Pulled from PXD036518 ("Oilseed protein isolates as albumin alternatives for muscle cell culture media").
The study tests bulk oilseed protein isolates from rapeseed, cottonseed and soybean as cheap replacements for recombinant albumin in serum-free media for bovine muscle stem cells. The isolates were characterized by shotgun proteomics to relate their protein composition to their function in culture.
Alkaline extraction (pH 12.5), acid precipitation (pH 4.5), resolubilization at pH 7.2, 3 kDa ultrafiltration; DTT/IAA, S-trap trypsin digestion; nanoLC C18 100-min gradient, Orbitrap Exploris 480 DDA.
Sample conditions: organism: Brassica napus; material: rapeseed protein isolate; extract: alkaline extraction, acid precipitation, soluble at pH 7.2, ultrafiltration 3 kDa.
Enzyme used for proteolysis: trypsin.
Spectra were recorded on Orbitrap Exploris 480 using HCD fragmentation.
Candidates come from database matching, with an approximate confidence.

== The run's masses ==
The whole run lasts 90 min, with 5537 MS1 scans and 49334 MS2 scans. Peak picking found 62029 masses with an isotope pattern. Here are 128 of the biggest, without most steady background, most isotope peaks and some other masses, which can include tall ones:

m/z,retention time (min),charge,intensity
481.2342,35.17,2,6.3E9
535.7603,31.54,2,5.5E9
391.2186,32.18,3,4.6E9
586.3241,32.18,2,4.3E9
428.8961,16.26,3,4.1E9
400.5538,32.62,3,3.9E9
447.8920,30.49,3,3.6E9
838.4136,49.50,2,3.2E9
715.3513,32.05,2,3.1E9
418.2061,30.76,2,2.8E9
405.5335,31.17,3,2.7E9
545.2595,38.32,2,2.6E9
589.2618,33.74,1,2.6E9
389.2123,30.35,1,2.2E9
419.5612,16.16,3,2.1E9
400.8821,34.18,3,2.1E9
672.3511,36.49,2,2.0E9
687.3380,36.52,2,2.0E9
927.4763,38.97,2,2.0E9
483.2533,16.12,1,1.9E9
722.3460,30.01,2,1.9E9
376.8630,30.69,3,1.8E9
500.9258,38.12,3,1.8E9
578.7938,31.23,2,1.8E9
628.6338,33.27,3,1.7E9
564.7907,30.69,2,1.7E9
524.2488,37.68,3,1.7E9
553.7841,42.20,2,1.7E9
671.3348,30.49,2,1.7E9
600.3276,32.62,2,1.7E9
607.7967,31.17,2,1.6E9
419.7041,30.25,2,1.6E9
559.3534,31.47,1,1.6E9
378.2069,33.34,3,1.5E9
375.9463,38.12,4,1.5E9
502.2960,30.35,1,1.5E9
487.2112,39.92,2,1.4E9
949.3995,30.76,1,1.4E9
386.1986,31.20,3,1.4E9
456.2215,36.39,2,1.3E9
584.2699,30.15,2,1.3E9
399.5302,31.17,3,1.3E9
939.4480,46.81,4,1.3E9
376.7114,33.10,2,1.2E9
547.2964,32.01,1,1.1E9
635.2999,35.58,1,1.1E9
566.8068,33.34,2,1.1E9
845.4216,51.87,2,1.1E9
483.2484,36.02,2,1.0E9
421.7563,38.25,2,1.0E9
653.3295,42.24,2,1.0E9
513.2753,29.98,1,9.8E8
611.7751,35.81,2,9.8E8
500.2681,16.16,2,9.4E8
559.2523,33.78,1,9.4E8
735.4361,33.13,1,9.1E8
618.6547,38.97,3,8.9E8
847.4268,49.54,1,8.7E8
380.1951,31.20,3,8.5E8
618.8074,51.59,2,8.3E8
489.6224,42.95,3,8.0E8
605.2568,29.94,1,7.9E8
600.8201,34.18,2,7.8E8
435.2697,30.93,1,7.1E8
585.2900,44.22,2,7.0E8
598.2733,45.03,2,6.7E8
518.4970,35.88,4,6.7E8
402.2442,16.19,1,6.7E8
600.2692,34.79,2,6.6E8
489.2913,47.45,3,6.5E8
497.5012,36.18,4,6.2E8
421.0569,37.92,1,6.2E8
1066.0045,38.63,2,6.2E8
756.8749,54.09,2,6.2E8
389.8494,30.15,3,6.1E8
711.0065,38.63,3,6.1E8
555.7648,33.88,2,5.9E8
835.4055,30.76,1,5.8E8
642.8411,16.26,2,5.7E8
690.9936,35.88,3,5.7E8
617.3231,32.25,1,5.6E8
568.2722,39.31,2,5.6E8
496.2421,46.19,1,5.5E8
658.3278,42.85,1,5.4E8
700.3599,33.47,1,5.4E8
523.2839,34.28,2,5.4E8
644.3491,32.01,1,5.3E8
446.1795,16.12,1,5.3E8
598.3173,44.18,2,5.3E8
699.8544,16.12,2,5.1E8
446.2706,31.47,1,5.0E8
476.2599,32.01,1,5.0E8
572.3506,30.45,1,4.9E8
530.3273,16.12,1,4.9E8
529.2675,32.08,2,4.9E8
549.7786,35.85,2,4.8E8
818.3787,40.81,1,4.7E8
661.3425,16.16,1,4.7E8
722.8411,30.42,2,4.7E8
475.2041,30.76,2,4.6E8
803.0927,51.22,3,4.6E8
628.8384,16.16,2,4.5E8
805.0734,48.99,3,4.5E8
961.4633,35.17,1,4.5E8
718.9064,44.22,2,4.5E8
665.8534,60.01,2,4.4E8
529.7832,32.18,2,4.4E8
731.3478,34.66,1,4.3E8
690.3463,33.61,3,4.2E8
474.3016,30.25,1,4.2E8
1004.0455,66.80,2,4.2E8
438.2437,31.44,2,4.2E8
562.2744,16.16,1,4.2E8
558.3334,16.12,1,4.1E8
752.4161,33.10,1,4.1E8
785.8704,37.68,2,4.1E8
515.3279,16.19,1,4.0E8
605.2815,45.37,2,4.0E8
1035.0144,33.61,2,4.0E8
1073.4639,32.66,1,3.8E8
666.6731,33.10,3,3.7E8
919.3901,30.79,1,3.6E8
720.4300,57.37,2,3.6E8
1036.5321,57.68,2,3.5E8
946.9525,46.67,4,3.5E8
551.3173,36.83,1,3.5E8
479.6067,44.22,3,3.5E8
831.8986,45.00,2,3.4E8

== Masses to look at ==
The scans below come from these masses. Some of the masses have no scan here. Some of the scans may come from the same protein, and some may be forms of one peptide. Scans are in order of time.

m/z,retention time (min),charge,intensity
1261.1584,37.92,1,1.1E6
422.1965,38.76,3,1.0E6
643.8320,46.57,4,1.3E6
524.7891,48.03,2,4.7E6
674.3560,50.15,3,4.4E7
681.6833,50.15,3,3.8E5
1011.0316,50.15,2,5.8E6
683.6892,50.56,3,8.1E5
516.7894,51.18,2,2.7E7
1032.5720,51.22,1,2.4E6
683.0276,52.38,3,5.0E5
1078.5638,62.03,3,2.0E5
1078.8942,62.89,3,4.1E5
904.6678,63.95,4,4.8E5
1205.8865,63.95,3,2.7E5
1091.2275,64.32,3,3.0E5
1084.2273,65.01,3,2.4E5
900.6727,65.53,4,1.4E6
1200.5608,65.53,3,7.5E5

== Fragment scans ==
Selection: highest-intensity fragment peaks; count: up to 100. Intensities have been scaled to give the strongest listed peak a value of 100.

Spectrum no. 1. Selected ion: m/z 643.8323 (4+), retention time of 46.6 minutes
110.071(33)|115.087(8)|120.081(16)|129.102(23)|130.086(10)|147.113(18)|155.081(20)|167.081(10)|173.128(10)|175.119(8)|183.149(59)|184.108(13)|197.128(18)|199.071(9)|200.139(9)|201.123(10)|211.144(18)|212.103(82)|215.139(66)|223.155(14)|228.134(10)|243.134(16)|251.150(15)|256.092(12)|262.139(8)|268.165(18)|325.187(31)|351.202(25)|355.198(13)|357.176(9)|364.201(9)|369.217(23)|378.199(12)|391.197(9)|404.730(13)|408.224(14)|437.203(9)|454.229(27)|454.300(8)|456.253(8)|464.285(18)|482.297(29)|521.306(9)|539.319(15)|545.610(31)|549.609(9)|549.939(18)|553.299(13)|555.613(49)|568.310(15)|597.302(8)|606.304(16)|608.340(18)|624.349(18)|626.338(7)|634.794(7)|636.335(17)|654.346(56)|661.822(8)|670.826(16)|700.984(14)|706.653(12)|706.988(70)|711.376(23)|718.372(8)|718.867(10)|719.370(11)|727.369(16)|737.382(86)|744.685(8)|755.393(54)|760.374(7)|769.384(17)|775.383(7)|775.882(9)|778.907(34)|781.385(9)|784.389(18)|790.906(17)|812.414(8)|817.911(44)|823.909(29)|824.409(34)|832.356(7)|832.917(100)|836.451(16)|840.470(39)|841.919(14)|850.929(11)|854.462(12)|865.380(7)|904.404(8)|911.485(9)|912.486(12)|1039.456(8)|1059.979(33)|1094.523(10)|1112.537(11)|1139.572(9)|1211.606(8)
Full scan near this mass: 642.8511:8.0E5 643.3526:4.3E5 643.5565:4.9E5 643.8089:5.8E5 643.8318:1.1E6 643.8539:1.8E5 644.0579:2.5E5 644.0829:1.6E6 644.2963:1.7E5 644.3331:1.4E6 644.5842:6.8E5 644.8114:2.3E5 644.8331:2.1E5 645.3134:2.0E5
Possible sequences: {"PGITLGDTVPNLEVETTHK(hex)NFK": "likely"}
Peak assignments:
147.113: y1
408.224: y3
155.081: b2
268.165: b3
369.217: b4
482.297: b5
539.319: b6
654.346: b7
755.393: b8
854.462: b9
129.102: y1-H2O
130.086: y1-NH3
391.197: y3-NH3
850.929: y13-H2O²⁺
351.202: b4-H2O
464.285: b5-H2O
521.306: b6-H2O
636.335: b7-H2O
737.382: b8-H2O
836.451: b9-H2O
454.300: a5
325.187: int(PNL)
357.176: int(NLE)
454.229: int(PNLE)
553.299: int(PNLEV)
110.071: imm(H)
120.081: imm(F)

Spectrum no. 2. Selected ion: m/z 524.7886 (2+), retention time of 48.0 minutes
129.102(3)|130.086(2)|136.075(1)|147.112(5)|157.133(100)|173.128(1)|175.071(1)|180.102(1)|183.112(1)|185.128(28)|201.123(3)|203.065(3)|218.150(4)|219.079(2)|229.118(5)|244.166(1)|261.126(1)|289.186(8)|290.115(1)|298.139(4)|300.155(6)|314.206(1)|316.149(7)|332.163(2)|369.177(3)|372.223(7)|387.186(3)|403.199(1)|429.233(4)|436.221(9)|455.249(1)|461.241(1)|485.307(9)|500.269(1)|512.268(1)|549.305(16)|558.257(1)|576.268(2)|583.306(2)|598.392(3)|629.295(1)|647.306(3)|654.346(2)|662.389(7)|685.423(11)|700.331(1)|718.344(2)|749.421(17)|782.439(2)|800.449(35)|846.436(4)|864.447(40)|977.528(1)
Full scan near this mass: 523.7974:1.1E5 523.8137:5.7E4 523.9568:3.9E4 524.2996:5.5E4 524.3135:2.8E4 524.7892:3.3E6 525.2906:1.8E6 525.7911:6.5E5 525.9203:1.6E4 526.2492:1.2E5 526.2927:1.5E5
Possible sequences: {"ALDSLLM(ox)AAK": "confident"}
Peak assignments:
147.112: y1
218.150: y2
289.186: y3
436.221: y4
549.305: y5
662.389: y6
749.421: y7
864.447: y8
977.528: y9
185.128: b2
300.155: b3
387.186: b4
500.269: b5
129.102: y1-H2O
130.086: y1-NH3
201.123: y2-NH3
372.223: y4-CH4SO
485.307: y5-CH4SO
598.392: y6-CH4SO
685.423: y7-CH4SO
800.449: y8-CH4SO
846.436: y8-H2O
369.177: b4-H2O
157.133: a2
175.071: int(DS-CO)
203.065: int(DS)
219.079: int(M(ox)A)
229.118: int(LD)
261.126: int(LM(ox))
290.115: int(M(ox)AA)
298.139: int(LDS-H2O)
314.206: int(SLL)
316.149: int(LDS)
332.163: int(LM(ox)A)
403.199: int(LM(ox)AA)
429.233: int(LDSL)
461.241: int(SLLM(ox))

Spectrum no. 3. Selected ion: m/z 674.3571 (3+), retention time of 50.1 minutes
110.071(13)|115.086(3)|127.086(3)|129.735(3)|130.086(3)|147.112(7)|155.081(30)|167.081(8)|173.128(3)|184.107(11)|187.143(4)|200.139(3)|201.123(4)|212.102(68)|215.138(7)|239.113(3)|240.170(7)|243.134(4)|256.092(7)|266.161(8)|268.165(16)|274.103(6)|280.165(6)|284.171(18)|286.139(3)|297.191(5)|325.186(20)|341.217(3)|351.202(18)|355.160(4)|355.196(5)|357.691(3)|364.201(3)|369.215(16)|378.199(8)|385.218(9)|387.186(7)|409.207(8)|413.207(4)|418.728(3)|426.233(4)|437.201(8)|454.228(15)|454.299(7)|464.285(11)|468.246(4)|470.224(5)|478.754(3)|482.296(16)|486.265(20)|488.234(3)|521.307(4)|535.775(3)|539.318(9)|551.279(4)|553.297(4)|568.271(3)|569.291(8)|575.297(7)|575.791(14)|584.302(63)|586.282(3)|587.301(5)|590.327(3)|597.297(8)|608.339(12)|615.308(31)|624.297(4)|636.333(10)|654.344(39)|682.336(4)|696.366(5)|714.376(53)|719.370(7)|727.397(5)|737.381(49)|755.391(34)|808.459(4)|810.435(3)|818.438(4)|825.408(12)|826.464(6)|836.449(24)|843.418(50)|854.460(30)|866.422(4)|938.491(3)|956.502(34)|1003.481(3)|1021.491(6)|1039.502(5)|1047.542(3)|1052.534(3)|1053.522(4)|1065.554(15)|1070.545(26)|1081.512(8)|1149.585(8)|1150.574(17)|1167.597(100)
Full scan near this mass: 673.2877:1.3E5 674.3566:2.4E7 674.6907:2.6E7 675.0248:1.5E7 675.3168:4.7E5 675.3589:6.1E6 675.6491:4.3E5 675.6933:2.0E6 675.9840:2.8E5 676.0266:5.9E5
Possible sequences: {"PGITLGDTVPNLEVETTHK": "confident"}
Peak assignments:
147.112: y1
284.171: y2
385.218: y3
486.265: y4
615.308: y5
714.376: y6
357.691: y6²⁺
843.418: y7
956.502: y8
478.754: y8²⁺
1070.545: y9
535.775: y9²⁺
1167.597: y10
584.302: y10²⁺
155.081: b2
268.165: b3
369.215: b4
482.296: b5
539.318: b6
654.344: b7
755.391: b8
854.460: b9
1065.554: b11
130.086: y1-NH3
266.161: y2-H2O
184.107: y3-H2O²⁺
597.297: y5-H2O
696.366: y6-H2O
825.408: y7-H2O
413.207: y7-H2O²⁺
938.491: y8-H2O
1052.534: y9-H2O
1053.522: y9-NH3
1149.585: y10-H2O
1150.574: y10-NH3
575.297: y10-H2O²⁺
575.791: y10-NH3²⁺
351.202: b4-H2O
464.285: b5-H2O
521.307: b6-H2O
636.333: b7-H2O
737.381: b8-H2O
836.449: b9-H2O
1047.542: b11-H2O
127.086: a2
240.170: a3
341.217: a4
454.299: a5
727.397: a8
826.464: a9
173.128: int(TV-CO)
187.143: int(IT-CO)
201.123: int(TV)
212.102: int(PN)
215.138: int(IT)
239.113: int(TH)
243.134: int(LE)
256.092: int(GDT-H2O)
274.103: int(GDT)
286.139: int(LGD)
325.186: int(PNL)
387.186: int(TLGD)
454.228: int(PNLE)
553.297: int(PNLEV)
682.336: int(PNLEVE)
110.071: imm(H)

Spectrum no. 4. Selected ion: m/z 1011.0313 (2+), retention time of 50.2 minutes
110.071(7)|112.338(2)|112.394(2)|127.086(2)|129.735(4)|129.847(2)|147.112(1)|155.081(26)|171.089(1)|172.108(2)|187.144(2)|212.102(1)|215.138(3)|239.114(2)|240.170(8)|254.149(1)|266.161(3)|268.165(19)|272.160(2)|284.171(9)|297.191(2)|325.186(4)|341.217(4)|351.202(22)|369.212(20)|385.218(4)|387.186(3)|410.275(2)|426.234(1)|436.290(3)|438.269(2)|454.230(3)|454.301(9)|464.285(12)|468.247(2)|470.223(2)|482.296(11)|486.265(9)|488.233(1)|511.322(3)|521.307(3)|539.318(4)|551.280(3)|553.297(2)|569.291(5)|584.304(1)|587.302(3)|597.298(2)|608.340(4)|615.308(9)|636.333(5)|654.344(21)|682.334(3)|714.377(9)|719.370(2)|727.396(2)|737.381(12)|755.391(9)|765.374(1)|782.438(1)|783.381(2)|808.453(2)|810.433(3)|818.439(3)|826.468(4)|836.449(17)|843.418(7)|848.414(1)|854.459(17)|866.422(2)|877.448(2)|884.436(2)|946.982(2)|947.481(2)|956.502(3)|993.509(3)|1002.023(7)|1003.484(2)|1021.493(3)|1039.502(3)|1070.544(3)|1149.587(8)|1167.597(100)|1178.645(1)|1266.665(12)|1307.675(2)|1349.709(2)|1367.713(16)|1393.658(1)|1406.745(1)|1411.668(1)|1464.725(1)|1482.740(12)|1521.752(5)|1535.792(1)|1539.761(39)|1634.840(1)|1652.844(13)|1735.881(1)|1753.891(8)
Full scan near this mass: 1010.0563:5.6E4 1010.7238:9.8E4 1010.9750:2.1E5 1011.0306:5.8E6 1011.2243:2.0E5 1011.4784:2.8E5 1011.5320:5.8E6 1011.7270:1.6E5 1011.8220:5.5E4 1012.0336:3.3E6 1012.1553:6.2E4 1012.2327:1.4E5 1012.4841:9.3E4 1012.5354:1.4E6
Same neutral mass as scan 3, in a different charge state and at about the same time. Shared peaks include scan 3's y4, y5, y6, y7, y8, y9, y10 and y10²⁺.
Possible sequences: {"PGITLGDTVPNLEVETTHK": "confident"}
Peak assignments:
147.112: y1
284.171: y2
385.218: y3
486.265: y4
615.308: y5
714.377: y6
843.418: y7
956.502: y8
1070.544: y9
1167.597: y10
584.304: y10²⁺
1266.665: y11
1367.713: y12
1482.740: y13
1539.761: y14
1652.844: y15
1753.891: y16
877.448: y16²⁺
155.081: b2
268.165: b3
369.212: b4
482.296: b5
539.318: b6
654.344: b7
755.391: b8
854.459: b9
1178.645: b12
1307.675: b13
1406.745: b14
1535.792: b15
266.161: y2-H2O
597.298: y5-H2O
1149.587: y10-H2O
1349.709: y12-H2O
1464.725: y13-H2O
1521.752: y14-H2O
1634.840: y15-H2O
1735.881: y16-H2O
351.202: b4-H2O
464.285: b5-H2O
521.307: b6-H2O
636.333: b7-H2O
737.381: b8-H2O
836.449: b9-H2O
127.086: a2
240.170: a3
341.217: a4
454.301: a5
511.322: a6
727.396: a8
826.468: a9
1002.023: parent-H2O²⁺
187.144: int(IT-CO)
212.102: int(PN)
215.138: int(IT)
239.114: int(TH)
254.149: int(GIT-H2O)
272.160: int(GIT)
325.186: int(PNL)
387.186: int(TLGD)
454.230: int(PNLE)
553.297: int(PNLEV)
682.334: int(PNLEVE)
110.071: imm(H)

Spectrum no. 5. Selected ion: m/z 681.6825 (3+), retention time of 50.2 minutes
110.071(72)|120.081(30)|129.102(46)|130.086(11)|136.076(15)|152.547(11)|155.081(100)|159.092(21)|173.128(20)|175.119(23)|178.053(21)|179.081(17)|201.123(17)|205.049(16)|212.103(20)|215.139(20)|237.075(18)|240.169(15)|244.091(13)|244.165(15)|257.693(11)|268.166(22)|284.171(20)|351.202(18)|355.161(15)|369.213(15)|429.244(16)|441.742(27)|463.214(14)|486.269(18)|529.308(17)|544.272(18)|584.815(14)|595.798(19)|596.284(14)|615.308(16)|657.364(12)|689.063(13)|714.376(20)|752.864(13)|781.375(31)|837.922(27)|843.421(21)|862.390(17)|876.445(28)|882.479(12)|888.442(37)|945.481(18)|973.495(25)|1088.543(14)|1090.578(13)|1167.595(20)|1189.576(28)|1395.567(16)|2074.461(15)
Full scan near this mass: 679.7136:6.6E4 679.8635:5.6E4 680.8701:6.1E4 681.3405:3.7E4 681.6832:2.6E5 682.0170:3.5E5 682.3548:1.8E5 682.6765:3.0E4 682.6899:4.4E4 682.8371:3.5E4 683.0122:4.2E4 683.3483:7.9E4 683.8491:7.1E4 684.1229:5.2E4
Relative to scan 3, this peptide measures about 21.98 Da heavier. Shared peaks include scan 3's b3, b4, y2, y4, y5, y6, y7 and y10. Shifted by that mass: scan 3's b9 to 876.445.
Possible sequences: {"PGITLGDTVPNLEVETTHK with a sodium ion in place of a proton (+21.982 Da); the site is not settled": "probable"}
Peak assignments:
284.171: y2
486.269: y4
615.308: y5
714.376: y6
843.421: y7
1167.595: y10
752.864: y13²⁺
781.375: y14²⁺
837.922: y15²⁺
888.442: y16²⁺
155.081: b2
268.166: b3
369.213: b4
876.445: b9
973.495: b10
129.102: y1-H2O
130.086: y1-NH3
351.202: b4-H2O
240.169: a3
173.128: int(TV-CO)
201.123: int(TV)
212.103: int(PN)
215.139: int(IT)
110.071: imm(H)

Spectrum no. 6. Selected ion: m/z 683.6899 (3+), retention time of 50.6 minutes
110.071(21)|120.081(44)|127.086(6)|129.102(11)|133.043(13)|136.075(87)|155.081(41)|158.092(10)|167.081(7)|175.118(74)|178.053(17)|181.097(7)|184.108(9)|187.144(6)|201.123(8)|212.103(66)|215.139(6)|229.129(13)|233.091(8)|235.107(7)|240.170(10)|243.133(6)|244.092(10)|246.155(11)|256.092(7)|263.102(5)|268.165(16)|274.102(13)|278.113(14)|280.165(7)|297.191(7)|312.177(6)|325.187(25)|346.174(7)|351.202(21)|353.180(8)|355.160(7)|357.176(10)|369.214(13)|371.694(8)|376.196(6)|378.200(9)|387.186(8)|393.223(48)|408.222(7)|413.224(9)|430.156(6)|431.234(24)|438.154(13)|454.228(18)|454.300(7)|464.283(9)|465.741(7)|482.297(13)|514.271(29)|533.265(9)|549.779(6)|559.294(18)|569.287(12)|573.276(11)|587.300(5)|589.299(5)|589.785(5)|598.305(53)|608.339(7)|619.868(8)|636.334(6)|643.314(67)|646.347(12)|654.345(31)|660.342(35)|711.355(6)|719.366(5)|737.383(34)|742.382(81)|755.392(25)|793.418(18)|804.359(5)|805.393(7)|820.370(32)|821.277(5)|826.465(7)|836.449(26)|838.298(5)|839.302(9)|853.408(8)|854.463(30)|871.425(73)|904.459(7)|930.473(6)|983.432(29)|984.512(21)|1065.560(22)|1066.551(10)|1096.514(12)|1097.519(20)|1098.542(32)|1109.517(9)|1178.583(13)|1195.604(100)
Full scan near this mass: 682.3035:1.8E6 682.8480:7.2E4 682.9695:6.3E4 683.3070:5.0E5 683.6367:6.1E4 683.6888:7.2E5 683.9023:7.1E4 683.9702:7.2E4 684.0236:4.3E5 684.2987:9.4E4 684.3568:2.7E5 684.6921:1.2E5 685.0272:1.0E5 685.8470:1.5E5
Against scan 3, this peptide measures about 28.00 Da heavier. Recurring here: scan 3's b2, b3, b4, b5, b7, b8, b9 and b11. Shifted by that mass, divided by the ion's charge: that scan's y4 to 514.271, y5 to 643.314, y6 to 742.382, y6²⁺ to 371.694, y7 to 871.425.
Possible sequences: {"PGITLGDTVPNLEVETTHK(fo)": "possible", "PGITLGDTVPNLEVETT(fo)HK": "unlikely", "PGITLGDTVPNLEVET(fo)THK": "unlikely"}
Positional isomers that this scan does not fully resolve.
Peak assignments for the first candidate:
514.271: y4
643.314: y5
742.382: y6
371.694: y6²⁺
871.425: y7
984.512: y8
1098.542: y9
549.779: y9²⁺
1195.604: y10
598.305: y10²⁺
155.081: b2
268.165: b3
369.214: b4
482.297: b5
654.345: b7
755.392: b8
854.463: b9
1065.560: b11
853.408: y7-H2O
1178.583: y10-NH3
589.299: y10-H2O²⁺
589.785: y10-NH3²⁺
351.202: b4-H2O
464.283: b5-H2O
636.334: b7-H2O
737.383: b8-H2O
836.449: b9-H2O
127.086: a2
240.170: a3
826.465: a9
184.108: int(PN-CO)
187.144: int(IT-CO)
201.123: int(TV)
212.103: int(PN)
215.139: int(IT)
243.133: int(LE)
256.092: int(GDT-H2O)
274.102: int(GDT)
325.187: int(PNL)
357.176: int(NLE)
454.228: int(PNLE)
110.071: imm(H)

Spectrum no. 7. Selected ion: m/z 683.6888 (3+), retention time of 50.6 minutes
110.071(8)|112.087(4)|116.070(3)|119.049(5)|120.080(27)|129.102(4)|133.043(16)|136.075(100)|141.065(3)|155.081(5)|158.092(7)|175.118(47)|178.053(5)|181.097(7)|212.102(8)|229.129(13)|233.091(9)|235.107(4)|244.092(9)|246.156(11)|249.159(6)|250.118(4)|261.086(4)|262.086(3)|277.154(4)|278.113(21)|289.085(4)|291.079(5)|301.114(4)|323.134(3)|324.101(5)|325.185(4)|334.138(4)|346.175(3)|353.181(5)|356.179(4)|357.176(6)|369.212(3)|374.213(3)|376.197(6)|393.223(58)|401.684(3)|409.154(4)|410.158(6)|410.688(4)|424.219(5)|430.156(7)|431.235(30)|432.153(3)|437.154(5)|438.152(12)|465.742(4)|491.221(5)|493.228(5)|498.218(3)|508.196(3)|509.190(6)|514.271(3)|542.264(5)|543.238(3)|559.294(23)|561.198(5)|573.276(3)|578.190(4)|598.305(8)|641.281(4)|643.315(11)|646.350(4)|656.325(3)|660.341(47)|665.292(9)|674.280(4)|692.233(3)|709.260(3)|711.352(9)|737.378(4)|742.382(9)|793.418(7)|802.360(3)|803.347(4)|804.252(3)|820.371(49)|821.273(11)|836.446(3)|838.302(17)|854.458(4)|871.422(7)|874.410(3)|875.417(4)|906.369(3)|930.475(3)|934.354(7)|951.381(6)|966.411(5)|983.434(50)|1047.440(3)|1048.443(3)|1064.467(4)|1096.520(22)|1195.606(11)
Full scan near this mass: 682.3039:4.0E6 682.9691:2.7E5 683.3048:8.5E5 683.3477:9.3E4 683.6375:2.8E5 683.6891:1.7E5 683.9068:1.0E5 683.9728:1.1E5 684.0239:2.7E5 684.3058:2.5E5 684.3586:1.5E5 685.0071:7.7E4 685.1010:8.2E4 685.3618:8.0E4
Possible sequences: {"PGITLGDTVPNLEVETTHK(fo)": "unlikely"}
Peak assignments:
514.271: y4
643.315: y5
742.382: y6
871.422: y7
1195.606: y10
598.305: y10²⁺
155.081: b2
369.212: b4
854.458: b9
737.378: b8-H2O
836.446: b9-H2O
110.071: imm(H)

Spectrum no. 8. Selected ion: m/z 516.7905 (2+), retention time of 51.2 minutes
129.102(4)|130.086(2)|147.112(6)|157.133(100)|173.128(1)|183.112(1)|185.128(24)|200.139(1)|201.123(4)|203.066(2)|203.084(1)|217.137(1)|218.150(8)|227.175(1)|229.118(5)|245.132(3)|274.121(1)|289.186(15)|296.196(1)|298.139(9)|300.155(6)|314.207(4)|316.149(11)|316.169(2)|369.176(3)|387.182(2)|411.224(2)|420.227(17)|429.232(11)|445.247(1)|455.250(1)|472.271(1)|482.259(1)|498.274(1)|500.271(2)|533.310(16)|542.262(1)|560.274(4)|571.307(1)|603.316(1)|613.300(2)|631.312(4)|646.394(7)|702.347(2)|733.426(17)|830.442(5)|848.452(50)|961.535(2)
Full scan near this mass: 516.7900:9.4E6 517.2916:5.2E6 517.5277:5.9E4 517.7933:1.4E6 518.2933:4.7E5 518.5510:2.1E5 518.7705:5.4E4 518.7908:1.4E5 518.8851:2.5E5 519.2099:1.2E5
Relative to scan 2, the neutral mass is about 16.00 Da lighter. Recurring here: that scan's b2, b3, b4, b5, y1, y2 and y3. Shifted by that mass: that scan's y4 to 420.227, y5 to 533.310, y6 to 646.394, y7 to 733.426, y8 to 848.452.
Possible sequences: {"ALDSLLMAAK": "confident"}
Peak assignments:
147.112: y1
218.150: y2
289.186: y3
420.227: y4
533.310: y5
646.394: y6
733.426: y7
848.452: y8
961.535: y9
185.128: b2
300.155: b3
387.182: b4
500.271: b5
129.102: y1-H2O
130.086: y1-NH3
200.139: y2-H2O
201.123: y2-NH3
830.442: y8-H2O
472.271: y9-H2O²⁺
369.176: b4-H2O
482.259: b5-H2O
157.133: a2
203.066: int(DS)
203.084: int(MA)
217.137: int(LM-CO)
227.175: int(LL)
229.118: int(LD)
245.132: int(LM)
274.121: int(MAA)
296.196: int(SLL-H2O)
298.139: int(LDS-H2O)
314.207: int(SLL)
316.149: int(LDS)
316.169: int(LMA)
429.232: int(LDSL)
445.247: int(SLLM)

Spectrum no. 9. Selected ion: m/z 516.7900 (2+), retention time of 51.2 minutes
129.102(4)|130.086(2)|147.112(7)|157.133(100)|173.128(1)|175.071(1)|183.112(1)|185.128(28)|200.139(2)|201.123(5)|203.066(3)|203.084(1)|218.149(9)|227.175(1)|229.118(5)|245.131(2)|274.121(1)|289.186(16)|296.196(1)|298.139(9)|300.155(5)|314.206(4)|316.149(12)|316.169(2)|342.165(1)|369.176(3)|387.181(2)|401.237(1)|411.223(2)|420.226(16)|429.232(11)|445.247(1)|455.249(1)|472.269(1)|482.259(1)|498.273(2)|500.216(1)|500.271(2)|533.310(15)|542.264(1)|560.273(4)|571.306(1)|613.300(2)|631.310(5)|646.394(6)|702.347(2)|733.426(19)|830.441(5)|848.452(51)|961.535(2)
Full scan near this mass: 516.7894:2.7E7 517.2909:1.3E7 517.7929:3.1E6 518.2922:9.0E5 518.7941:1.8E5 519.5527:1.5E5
Same precursor as scan 8 and at about the same time. The peaks in common include scan 8's y2, y3, y4, y5, y6, y7, y8 and y9.
Possible sequences: {"ALDSLLMAAK": "confident"}
Peak assignments:
147.112: y1
218.149: y2
289.186: y3
420.226: y4
533.310: y5
646.394: y6
733.426: y7
848.452: y8
961.535: y9
185.128: b2
300.155: b3
500.271: b5
129.102: y1-H2O
130.086: y1-NH3
200.139: y2-H2O
201.123: y2-NH3
830.441: y8-H2O
472.269: y9-H2O²⁺
369.176: b4-H2O
482.259: b5-H2O
157.133: a2
175.071: int(DS-CO)
203.066: int(DS)
203.084: int(MA)
227.175: int(LL)
229.118: int(LD)
245.131: int(LM)
274.121: int(MAA)
296.196: int(SLL-H2O)
298.139: int(LDS-H2O)
314.206: int(SLL)
316.149: int(LDS)
316.169: int(LMA)
429.232: int(LDSL)
445.247: int(SLLM)

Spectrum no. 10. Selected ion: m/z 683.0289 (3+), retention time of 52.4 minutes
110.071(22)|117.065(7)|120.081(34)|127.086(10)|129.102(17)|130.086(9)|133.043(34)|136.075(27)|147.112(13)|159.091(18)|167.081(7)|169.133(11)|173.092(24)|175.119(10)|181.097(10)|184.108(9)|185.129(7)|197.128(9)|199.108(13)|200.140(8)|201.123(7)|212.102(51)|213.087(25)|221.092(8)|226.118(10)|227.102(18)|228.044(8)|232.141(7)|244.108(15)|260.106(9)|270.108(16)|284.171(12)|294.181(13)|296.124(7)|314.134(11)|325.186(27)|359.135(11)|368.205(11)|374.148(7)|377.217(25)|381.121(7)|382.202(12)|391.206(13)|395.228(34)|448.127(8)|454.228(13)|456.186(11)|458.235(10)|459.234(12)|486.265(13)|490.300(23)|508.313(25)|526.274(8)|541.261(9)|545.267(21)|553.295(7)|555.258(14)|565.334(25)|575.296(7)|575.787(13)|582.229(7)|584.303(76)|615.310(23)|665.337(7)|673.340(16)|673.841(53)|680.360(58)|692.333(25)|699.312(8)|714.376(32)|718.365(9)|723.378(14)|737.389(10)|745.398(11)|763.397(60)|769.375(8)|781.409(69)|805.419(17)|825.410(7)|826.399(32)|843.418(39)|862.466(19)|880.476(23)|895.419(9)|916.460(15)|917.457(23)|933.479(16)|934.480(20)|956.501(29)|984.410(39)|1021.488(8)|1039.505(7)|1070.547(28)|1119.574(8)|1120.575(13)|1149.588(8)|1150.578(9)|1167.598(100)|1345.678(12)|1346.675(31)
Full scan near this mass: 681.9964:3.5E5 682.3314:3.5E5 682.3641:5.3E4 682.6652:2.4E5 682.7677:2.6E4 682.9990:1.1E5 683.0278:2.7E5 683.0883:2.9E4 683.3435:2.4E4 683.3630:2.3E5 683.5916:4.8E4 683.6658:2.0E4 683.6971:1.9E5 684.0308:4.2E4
Relative to scan 3, this peptide measures about 26.02 Da heavier. Shared peaks include that scan's y4, y5, y6, y7, y8, y9, y10 and y10²⁺. Moved by the same mass: scan 3's b2 to 181.097, b3 to 294.181, b4 to 395.228, b5 to 508.313, b6 to 565.334.
Possible sequences: {"(+26)-PGITLGDTVPNLEVETTHK": "likely"}
Peak assignments:
147.112: y1
284.171: y2
486.265: y4
615.310: y5
714.376: y6
843.418: y7
956.501: y8
1070.547: y9
1167.598: y10
584.303: y10²⁺
181.097: b2
294.181: b3
395.228: b4
508.313: b5
565.334: b6
680.360: b7
781.409: b8
880.476: b9
129.102: y1-H2O
130.086: y1-NH3
184.108: y3-H2O²⁺
825.410: y7-H2O
826.399: y7-NH3
1149.588: y10-H2O
1150.578: y10-NH3
575.296: y10-H2O²⁺
575.787: y10-NH3²⁺
377.217: b4-H2O
490.300: b5-H2O
763.397: b8-H2O
862.466: b9-H2O
169.133: int(VP-CO)
197.128: int(VP)
201.123: int(TV)
212.102: int(PN)
325.186: int(PNL)
454.228: int(PNLE)
553.295: int(PNLEV)
110.071: imm(H)

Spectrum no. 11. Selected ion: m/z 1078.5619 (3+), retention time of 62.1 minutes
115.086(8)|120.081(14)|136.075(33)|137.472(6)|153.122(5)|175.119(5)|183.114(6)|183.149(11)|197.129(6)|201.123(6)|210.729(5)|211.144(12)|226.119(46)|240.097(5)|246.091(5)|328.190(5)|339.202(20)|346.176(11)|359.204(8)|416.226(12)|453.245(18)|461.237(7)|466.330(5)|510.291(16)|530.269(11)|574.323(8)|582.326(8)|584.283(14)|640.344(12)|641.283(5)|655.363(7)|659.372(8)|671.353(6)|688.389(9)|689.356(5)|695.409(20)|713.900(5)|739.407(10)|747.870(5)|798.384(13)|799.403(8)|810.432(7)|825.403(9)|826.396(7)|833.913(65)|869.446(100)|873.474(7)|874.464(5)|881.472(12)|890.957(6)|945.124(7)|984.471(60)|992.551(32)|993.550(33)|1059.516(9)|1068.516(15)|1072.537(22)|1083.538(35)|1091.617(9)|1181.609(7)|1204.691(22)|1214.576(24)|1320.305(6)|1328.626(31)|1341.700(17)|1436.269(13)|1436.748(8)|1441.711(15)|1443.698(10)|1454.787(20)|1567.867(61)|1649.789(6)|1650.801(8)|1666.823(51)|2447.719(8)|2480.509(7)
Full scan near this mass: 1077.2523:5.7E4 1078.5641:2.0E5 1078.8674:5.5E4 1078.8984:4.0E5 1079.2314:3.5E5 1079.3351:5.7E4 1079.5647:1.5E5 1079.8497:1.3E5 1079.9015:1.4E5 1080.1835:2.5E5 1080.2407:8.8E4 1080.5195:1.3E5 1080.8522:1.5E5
Possible sequences: {"VTYPIIADPNKEIIPQLNMVDPIENGPSR": "confident"}
Peak assignments:
175.119: y1
359.204: y3
416.226: y4
530.269: y5
869.446: y8
984.471: y9
1083.538: y10
1214.576: y11
1328.626: y12
1441.711: y13
1666.823: y15
833.913: y15²⁺
201.123: b2
461.237: b4
574.323: b5
873.474: b8
1341.700: b12
671.353: b12²⁺
1454.787: b13
1567.867: b14
1649.789: y15-NH3
825.403: y15-NH3²⁺
183.114: b2-H2O
346.176: b3-H2O
183.149: int(PI-CO)
211.144: int(PI)
226.119: int(PQ)
246.091: int(NM)
339.202: int(IPQ)
453.245: int(PQLN)
510.291: int(PIIAD)
582.326: int(PNKEI)
584.283: int(PQLNM)
695.409: int(PNKEII)
136.075: imm(Y)
1650.801: y15-NH3 13C

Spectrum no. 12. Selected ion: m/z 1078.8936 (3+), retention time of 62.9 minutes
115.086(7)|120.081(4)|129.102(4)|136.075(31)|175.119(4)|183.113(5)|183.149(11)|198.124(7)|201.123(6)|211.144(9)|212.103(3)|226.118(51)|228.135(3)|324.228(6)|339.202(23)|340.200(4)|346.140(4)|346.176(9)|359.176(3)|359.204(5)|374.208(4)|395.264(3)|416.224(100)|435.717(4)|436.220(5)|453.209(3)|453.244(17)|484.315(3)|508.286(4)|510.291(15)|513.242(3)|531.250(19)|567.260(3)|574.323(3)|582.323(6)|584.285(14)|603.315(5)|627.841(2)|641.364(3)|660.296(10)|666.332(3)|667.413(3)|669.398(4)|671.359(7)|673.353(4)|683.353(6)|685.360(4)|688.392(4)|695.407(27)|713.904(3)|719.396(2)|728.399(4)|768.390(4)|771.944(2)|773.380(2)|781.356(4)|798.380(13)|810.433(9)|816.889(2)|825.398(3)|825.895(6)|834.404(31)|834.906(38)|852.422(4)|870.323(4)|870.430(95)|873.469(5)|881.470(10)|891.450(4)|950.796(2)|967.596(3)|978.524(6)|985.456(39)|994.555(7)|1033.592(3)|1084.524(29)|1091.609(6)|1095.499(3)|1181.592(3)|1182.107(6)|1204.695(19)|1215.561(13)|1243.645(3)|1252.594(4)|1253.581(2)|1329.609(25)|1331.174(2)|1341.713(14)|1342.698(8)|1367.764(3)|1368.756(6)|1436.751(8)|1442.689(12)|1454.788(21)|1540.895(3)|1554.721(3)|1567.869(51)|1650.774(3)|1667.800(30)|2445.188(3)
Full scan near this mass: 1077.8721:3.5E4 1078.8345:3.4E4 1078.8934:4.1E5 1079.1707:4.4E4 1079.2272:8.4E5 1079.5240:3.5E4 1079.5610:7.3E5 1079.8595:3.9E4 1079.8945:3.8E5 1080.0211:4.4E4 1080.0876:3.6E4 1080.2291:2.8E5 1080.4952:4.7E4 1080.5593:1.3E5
Relative to scan 11, the neutral mass is about 1.00 Da heavier. Shared peaks include scan 11's b8, b12, b12²⁺, b13, b14, y1, y3 and y4. Moved by the same mass: scan 11's y5 to 531.250, y8 to 870.430, y9 to 985.456, y10 to 1084.524, y11 to 1215.561.
Possible sequences: {"VTYPIIADPNKEIIPQLNMVDPIEN(deam)GPSR": "confident"}
Peak assignments:
175.119: y1
359.204: y3
416.224: y4
531.250: y5
660.296: y6
773.380: y7
870.430: y8
435.717: y8²⁺
985.456: y9
1084.524: y10
1215.561: y11
1329.609: y12
1442.689: y13
1667.800: y15
834.404: y15²⁺
1331.174: y24²⁺
201.123: b2
574.323: b5
873.469: b8
1341.713: b12
671.359: b12²⁺
1454.788: b13
1567.869: b14
513.242: y5-H2O
852.422: y8-H2O
1650.774: y15-NH3
825.398: y15-H2O²⁺
825.895: y15-NH3²⁺
183.113: b2-H2O
346.176: b3-H2O
669.398: b6-H2O
183.149: int(PI-CO)
198.124: int(PQ-CO)
211.144: int(PI)
212.103: int(PN)
226.118: int(PQ)
228.135: int(LN)
324.228: int(PII)
339.202: int(IPQ)
340.200: int(PNK)
346.140: int(MVD)
359.176: int(LNM)
374.208: int(YPI)
395.264: int(PIIA)
453.244: int(PQLN)
484.315: int(KEII)
510.291: int(PIIAD)
582.323: int(PNKEI)
584.285: int(PQLNM)
683.353: int(PQLNMV)
695.407: int(PNKEII)
136.075: imm(Y)
834.906: y15²⁺ 13C

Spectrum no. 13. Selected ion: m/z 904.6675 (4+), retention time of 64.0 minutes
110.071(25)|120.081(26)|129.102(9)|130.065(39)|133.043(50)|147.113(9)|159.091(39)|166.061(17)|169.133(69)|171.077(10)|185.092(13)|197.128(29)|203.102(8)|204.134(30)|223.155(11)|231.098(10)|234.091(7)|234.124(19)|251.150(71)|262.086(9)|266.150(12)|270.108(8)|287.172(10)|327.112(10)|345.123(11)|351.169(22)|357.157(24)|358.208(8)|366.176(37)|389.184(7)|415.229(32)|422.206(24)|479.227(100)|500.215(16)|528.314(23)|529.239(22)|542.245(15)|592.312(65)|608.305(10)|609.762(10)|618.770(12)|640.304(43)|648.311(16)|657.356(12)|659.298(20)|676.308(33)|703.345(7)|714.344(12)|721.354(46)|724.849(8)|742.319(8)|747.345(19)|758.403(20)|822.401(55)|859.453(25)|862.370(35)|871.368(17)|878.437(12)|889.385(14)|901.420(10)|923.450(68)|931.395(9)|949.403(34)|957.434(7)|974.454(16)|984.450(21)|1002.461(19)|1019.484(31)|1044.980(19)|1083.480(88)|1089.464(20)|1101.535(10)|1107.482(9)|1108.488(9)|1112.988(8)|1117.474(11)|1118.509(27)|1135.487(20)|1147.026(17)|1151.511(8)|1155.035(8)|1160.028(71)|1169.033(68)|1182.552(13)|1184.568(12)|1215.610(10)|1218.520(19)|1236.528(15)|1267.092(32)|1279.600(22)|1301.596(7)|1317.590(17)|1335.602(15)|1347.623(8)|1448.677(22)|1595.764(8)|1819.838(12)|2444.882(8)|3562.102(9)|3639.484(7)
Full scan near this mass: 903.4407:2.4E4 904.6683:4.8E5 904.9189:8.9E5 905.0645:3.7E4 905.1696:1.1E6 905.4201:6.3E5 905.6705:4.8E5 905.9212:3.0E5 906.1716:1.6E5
Possible sequences: {"LHDYFADSWTVLFSHPGDFTPVC(cam)TTELGAM(ox)GK": "confident"}
Peak assignments:
147.113: y1
204.134: y2
351.169: y3
422.206: y4
479.227: y5
592.312: y6
721.354: y7
822.401: y8
923.450: y9
1083.480: y10
542.245: y10²⁺
1182.552: y11
1279.600: y12
640.304: y12²⁺
251.150: b2
366.176: b3
529.239: b4
676.308: b5
747.345: b6
862.370: b7
949.403: b8
1135.487: b9
1236.528: b10
618.770: b10²⁺
1335.602: b11
1448.677: b12
724.849: b12²⁺
1595.764: b13
1819.838: b15
1044.980: b18²⁺
1118.509: b19²⁺
1169.033: b20²⁺
1267.092: b22²⁺
129.102: y1-H2O
287.172: y3-CH4SO
358.208: y4-CH4SO
415.229: y5-CH4SO
528.314: y6-CH4SO
657.356: y7-CH4SO
703.345: y7-H2O
758.403: y8-CH4SO
859.453: y9-CH4SO
1019.484: y10-CH4SO
1215.610: y12-CH4SO
608.305: y12-CH4SO²⁺
931.395: b8-H2O
1117.474: b9-H2O
1218.520: b10-H2O
609.762: b10-H2O²⁺
1317.590: b11-H2O
659.298: b11-H2O²⁺
901.420: b15-H2O²⁺
1160.028: b20-H2O²⁺
223.155: a2
648.311: a5
1107.482: a9
169.133: int(PV-CO)
185.092: int(TT-H2O)
197.128: int(PV)
203.102: int(TT)
231.098: int(TE)
234.091: int(C(cam)T-CO)
262.086: int(C(cam)T)
270.108: int(PGD)
357.157: int(PVC(cam))
389.184: int(LGAM(ox))
110.071: imm(H)
120.081: imm(F)
133.043: imm(C(cam))
159.091: imm(W)
1108.488: a9 13C

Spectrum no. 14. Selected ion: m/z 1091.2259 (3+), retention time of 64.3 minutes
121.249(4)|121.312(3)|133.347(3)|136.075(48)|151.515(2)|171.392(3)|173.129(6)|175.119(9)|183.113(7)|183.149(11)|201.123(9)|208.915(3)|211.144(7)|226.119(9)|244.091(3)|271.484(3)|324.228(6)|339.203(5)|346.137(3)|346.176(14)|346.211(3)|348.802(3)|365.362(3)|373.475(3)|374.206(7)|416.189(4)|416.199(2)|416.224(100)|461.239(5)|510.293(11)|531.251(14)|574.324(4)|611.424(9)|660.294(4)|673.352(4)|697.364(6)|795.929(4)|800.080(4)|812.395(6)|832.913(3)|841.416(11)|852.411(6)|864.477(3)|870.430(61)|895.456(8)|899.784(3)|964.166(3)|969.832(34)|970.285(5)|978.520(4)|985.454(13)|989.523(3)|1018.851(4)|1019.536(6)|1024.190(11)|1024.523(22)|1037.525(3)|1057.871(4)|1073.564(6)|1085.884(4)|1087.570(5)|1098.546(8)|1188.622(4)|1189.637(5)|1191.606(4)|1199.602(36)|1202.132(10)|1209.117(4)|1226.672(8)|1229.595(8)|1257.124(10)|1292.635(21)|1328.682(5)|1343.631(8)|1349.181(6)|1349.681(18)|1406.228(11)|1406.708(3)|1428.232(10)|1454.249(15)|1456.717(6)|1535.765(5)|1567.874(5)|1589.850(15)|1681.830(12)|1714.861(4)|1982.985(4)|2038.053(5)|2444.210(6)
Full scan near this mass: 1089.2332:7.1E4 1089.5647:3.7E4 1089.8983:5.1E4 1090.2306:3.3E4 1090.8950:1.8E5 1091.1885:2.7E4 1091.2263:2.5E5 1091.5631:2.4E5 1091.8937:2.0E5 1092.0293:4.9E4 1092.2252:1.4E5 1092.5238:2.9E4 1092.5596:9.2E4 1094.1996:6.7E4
Possible sequences: {"VTYPIIADPNKEIIPQLNM(ox)VDPIENGPSR with a sodium ion in place of a proton (+21.982 Da); the site is not settled": "possible"}
Peak assignments:
175.119: y1
416.224: y4
2038.053: y18
1019.536: y18²⁺
1349.681: y24²⁺
1406.228: y25²⁺
1024.523: y27³⁺
201.123: b2
461.239: b4
574.324: b5
895.456: b8
1589.850: b14
1202.132: b21²⁺
852.411: y8-NH3
832.913: y15-H2O²⁺
183.113: b2-H2O
346.176: b3-H2O
673.352: b12-H2O²⁺
173.129: a2
324.228: int(PII)
339.203: int(IPQ)
374.206: int(YPI)
136.075: imm(Y)

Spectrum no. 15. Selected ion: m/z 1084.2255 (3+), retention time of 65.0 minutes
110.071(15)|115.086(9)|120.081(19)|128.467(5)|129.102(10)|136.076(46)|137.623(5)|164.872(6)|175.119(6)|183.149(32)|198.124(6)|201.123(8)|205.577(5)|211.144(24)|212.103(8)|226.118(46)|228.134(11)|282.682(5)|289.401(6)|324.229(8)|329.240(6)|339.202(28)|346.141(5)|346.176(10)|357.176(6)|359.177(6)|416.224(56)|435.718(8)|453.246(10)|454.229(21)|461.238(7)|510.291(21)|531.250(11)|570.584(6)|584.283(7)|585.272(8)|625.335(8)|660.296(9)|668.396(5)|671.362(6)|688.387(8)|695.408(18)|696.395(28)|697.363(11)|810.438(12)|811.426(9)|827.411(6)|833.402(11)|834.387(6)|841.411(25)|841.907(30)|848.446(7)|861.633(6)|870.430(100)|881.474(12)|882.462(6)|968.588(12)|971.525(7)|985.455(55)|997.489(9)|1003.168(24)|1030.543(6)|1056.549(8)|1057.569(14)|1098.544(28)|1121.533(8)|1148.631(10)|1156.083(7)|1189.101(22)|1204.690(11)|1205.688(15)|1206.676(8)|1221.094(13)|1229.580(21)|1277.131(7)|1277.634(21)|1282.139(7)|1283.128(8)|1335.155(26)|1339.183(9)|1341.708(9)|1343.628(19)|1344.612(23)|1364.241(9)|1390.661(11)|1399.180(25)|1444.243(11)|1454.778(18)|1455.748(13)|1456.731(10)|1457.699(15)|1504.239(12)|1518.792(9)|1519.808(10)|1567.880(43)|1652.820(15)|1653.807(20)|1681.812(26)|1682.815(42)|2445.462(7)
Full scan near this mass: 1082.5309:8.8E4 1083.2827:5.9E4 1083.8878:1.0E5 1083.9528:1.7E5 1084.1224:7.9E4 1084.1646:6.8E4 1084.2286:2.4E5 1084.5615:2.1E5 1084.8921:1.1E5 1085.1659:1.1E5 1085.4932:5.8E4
Against scan 12, this peptide measures about 16.00 Da heavier. Recurring here: that scan's b14, y1, y4, y5, y6, y8, y8²⁺ and y9. Moved by the same mass, divided by the ion's charge: scan 12's y24²⁺ to 1339.183.
Possible sequences: {"VTYPIIADPNKEIIPQLNM(ox)VDPIEN(deam)GPSR": "probable"}
Peak assignments:
175.119: y1
416.224: y4
531.250: y5
660.296: y6
870.430: y8
435.718: y8²⁺
985.455: y9
1339.183: y24²⁺
1444.243: y26²⁺
201.123: b2
461.238: b4
1341.708: b12
1454.778: b13
1567.880: b14
833.402: y15-H2O²⁺
346.176: b3-H2O
324.229: int(PII)
339.202: int(IPQ)
453.246: int(PQLN)
510.291: int(PIIAD)
695.408: int(PNKEII)
136.076: imm(Y)

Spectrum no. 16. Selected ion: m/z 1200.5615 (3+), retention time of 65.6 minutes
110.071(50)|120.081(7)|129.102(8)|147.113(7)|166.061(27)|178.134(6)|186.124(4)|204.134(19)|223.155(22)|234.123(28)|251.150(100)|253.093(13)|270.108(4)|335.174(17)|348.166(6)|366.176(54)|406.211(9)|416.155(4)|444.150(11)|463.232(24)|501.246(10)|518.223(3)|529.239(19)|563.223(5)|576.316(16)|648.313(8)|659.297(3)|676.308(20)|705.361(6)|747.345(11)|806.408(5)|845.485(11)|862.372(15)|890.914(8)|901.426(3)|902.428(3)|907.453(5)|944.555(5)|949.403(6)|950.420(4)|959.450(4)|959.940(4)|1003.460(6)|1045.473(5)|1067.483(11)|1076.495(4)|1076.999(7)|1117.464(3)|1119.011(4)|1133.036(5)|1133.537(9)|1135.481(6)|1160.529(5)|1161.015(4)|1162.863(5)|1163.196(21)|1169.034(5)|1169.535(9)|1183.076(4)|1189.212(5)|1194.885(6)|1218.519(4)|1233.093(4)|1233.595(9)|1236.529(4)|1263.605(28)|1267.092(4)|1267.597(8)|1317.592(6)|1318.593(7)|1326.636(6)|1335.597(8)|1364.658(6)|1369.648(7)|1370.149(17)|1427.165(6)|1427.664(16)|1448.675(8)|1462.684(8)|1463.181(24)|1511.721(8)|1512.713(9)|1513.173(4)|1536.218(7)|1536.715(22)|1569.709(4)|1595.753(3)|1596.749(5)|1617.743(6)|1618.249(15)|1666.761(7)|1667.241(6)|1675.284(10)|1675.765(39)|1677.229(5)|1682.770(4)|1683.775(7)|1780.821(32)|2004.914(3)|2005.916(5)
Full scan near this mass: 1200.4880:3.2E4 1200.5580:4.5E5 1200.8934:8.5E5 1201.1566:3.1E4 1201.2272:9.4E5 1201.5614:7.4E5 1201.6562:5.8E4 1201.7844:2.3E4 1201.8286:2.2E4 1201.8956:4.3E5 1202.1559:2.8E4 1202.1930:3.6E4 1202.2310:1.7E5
Relative to scan 13, the neutral mass is about 15.98 Da lighter. The peaks in common include that scan's b10, b11, b12, b13, b20²⁺, b22²⁺, y1 and y2. Moved by the same mass: that scan's y7 to 705.361, y8 to 806.408, y9 to 907.453, y10 to 1067.483, y12 to 1263.605.
Possible sequences: {"LHDYFADSWTVLFSHPGDFTPVC(cam)TTELGAMGK": "confident"}
Peak assignments:
147.113: y1
204.134: y2
335.174: y3
406.211: y4
463.232: y5
576.316: y6
705.361: y7
806.408: y8
907.453: y9
1067.483: y10
1263.605: y12
1364.658: y13
1511.721: y14
1683.775: y16
1780.821: y17
890.914: y17²⁺
959.450: y18²⁺
2004.914: y19
1076.495: y20²⁺
1133.036: y21²⁺
1233.093: y23²⁺
1369.648: y25²⁺
1427.165: y26²⁺
1462.684: y27²⁺
1536.218: y28²⁺
1617.743: y29²⁺
1162.863: y31³⁺
251.150: b2
366.176: b3
529.239: b4
676.308: b5
747.345: b6
862.372: b7
949.403: b8
1135.481: b9
1236.529: b10
1335.597: b11
1448.675: b12
1595.753: b13
1682.770: b14
1169.034: b20²⁺
1267.092: b22²⁺
129.102: y1-H2O
186.124: y2-H2O
348.166: b3-H2O
1117.464: b9-H2O
1218.519: b10-H2O
1317.592: b11-H2O
659.297: b11-H2O²⁺
901.426: b15-H2O²⁺
223.155: a2
501.246: a4
648.313: a5
1194.885: parent-NH3³⁺
253.093: int(HD)
270.108: int(PGD)
416.155: int(HDY)
518.223: int(PGDFT)
563.223: int(HDYF)
110.071: imm(H)
120.081: imm(F)
1076.999: y20²⁺ 13C
1133.537: y21²⁺ 13C
1169.535: b20²⁺ 13C
1233.595: y23²⁺ 13C
1267.597: b22²⁺ 13C
1318.593: b11-H2O 13C
1370.149: y25²⁺ 13C
1427.664: y26²⁺ 13C
1463.181: y27²⁺ 13C
1512.713: y14 13C
1536.715: y28²⁺ 13C
1596.749: b13 13C
1618.249: y29²⁺ 13C
2005.916: y19 13C

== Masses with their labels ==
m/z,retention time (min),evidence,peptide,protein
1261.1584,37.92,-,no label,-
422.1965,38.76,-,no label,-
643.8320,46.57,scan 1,PGITLGDTVPNLEVETTHK(hex)NFK (uncertain),"Peroxiredoxin (A0A816L1W2), if the peptide is right"
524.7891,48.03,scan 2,ALDSLLM(ox)AAK,a variant or close relative of Peroxiredoxin (A0A816L1W2)
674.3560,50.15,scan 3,PGITLGDTVPNLEVETTHK,Peroxiredoxin (A0A816L1W2)
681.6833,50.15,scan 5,"PGITLGDTVPNLEVETTHK plus a sodium ion in place of a proton (+21.982 Da), site not determined",Peroxiredoxin (A0A816L1W2)
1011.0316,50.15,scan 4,PGITLGDTVPNLEVETTHK,Peroxiredoxin (A0A816L1W2)
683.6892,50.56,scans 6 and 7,PGITLGDTVPNLEVETTHK(fo) (site uncertain),Peroxiredoxin (A0A816L1W2)
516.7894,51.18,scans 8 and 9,ALDSLLMAAK,a variant or close relative of Peroxiredoxin (A0A816L1W2)
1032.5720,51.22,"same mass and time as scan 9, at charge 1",ALDSLLMAAK,a variant or close relative of Peroxiredoxin (A0A816L1W2)
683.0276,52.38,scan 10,(+26)-PGITLGDTVPNLEVETTHK (uncertain),"Peroxiredoxin (A0A816L1W2), if the peptide is right"
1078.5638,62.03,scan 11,VTYPIIADPNKEIIPQLNMVDPIENGPSR,a variant or close relative of Peroxiredoxin (A0A816L1W2)
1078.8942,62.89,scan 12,VTYPIIADPNKEIIPQLNMVDPIEN(deam)GPSR,a variant or close relative of Peroxiredoxin (A0A816L1W2)
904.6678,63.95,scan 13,LHDYFADSWTVLFSHPGDFTPVC(cam)TTELGAM(ox)GK,Peroxiredoxin (A0A816L1W2)
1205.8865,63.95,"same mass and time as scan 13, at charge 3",LHDYFADSWTVLFSHPGDFTPVC(cam)TTELGAM(ox)GK,Peroxiredoxin (A0A816L1W2)
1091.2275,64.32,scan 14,"VTYPIIADPNKEIIPQLNM(ox)VDPIENGPSR and a sodium ion in place of a proton (+21.982 Da), position not fixed by the fragments (only a guess)","a variant or close relative of Peroxiredoxin (A0A816L1W2), if the peptide is right"
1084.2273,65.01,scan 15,VTYPIIADPNKEIIPQLNM(ox)VDPIEN(deam)GPSR,a variant or close relative of Peroxiredoxin (A0A816L1W2)
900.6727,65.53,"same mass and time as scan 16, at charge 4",LHDYFADSWTVLFSHPGDFTPVC(cam)TTELGAMGK,Peroxiredoxin (A0A816L1W2)
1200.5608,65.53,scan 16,LHDYFADSWTVLFSHPGDFTPVC(cam)TTELGAMGK,Peroxiredoxin (A0A816L1W2)

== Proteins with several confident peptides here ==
- Scans 2, 3, 4, 5, 6, 8, 9, 11, 12, 13, 15 and 16: 4 peptides of Peroxiredoxin (DARMORV10_C05P35800.1, A0A816L1W2) or of its close relatives. Scans 1, 7, 10 and 14 may belong here too.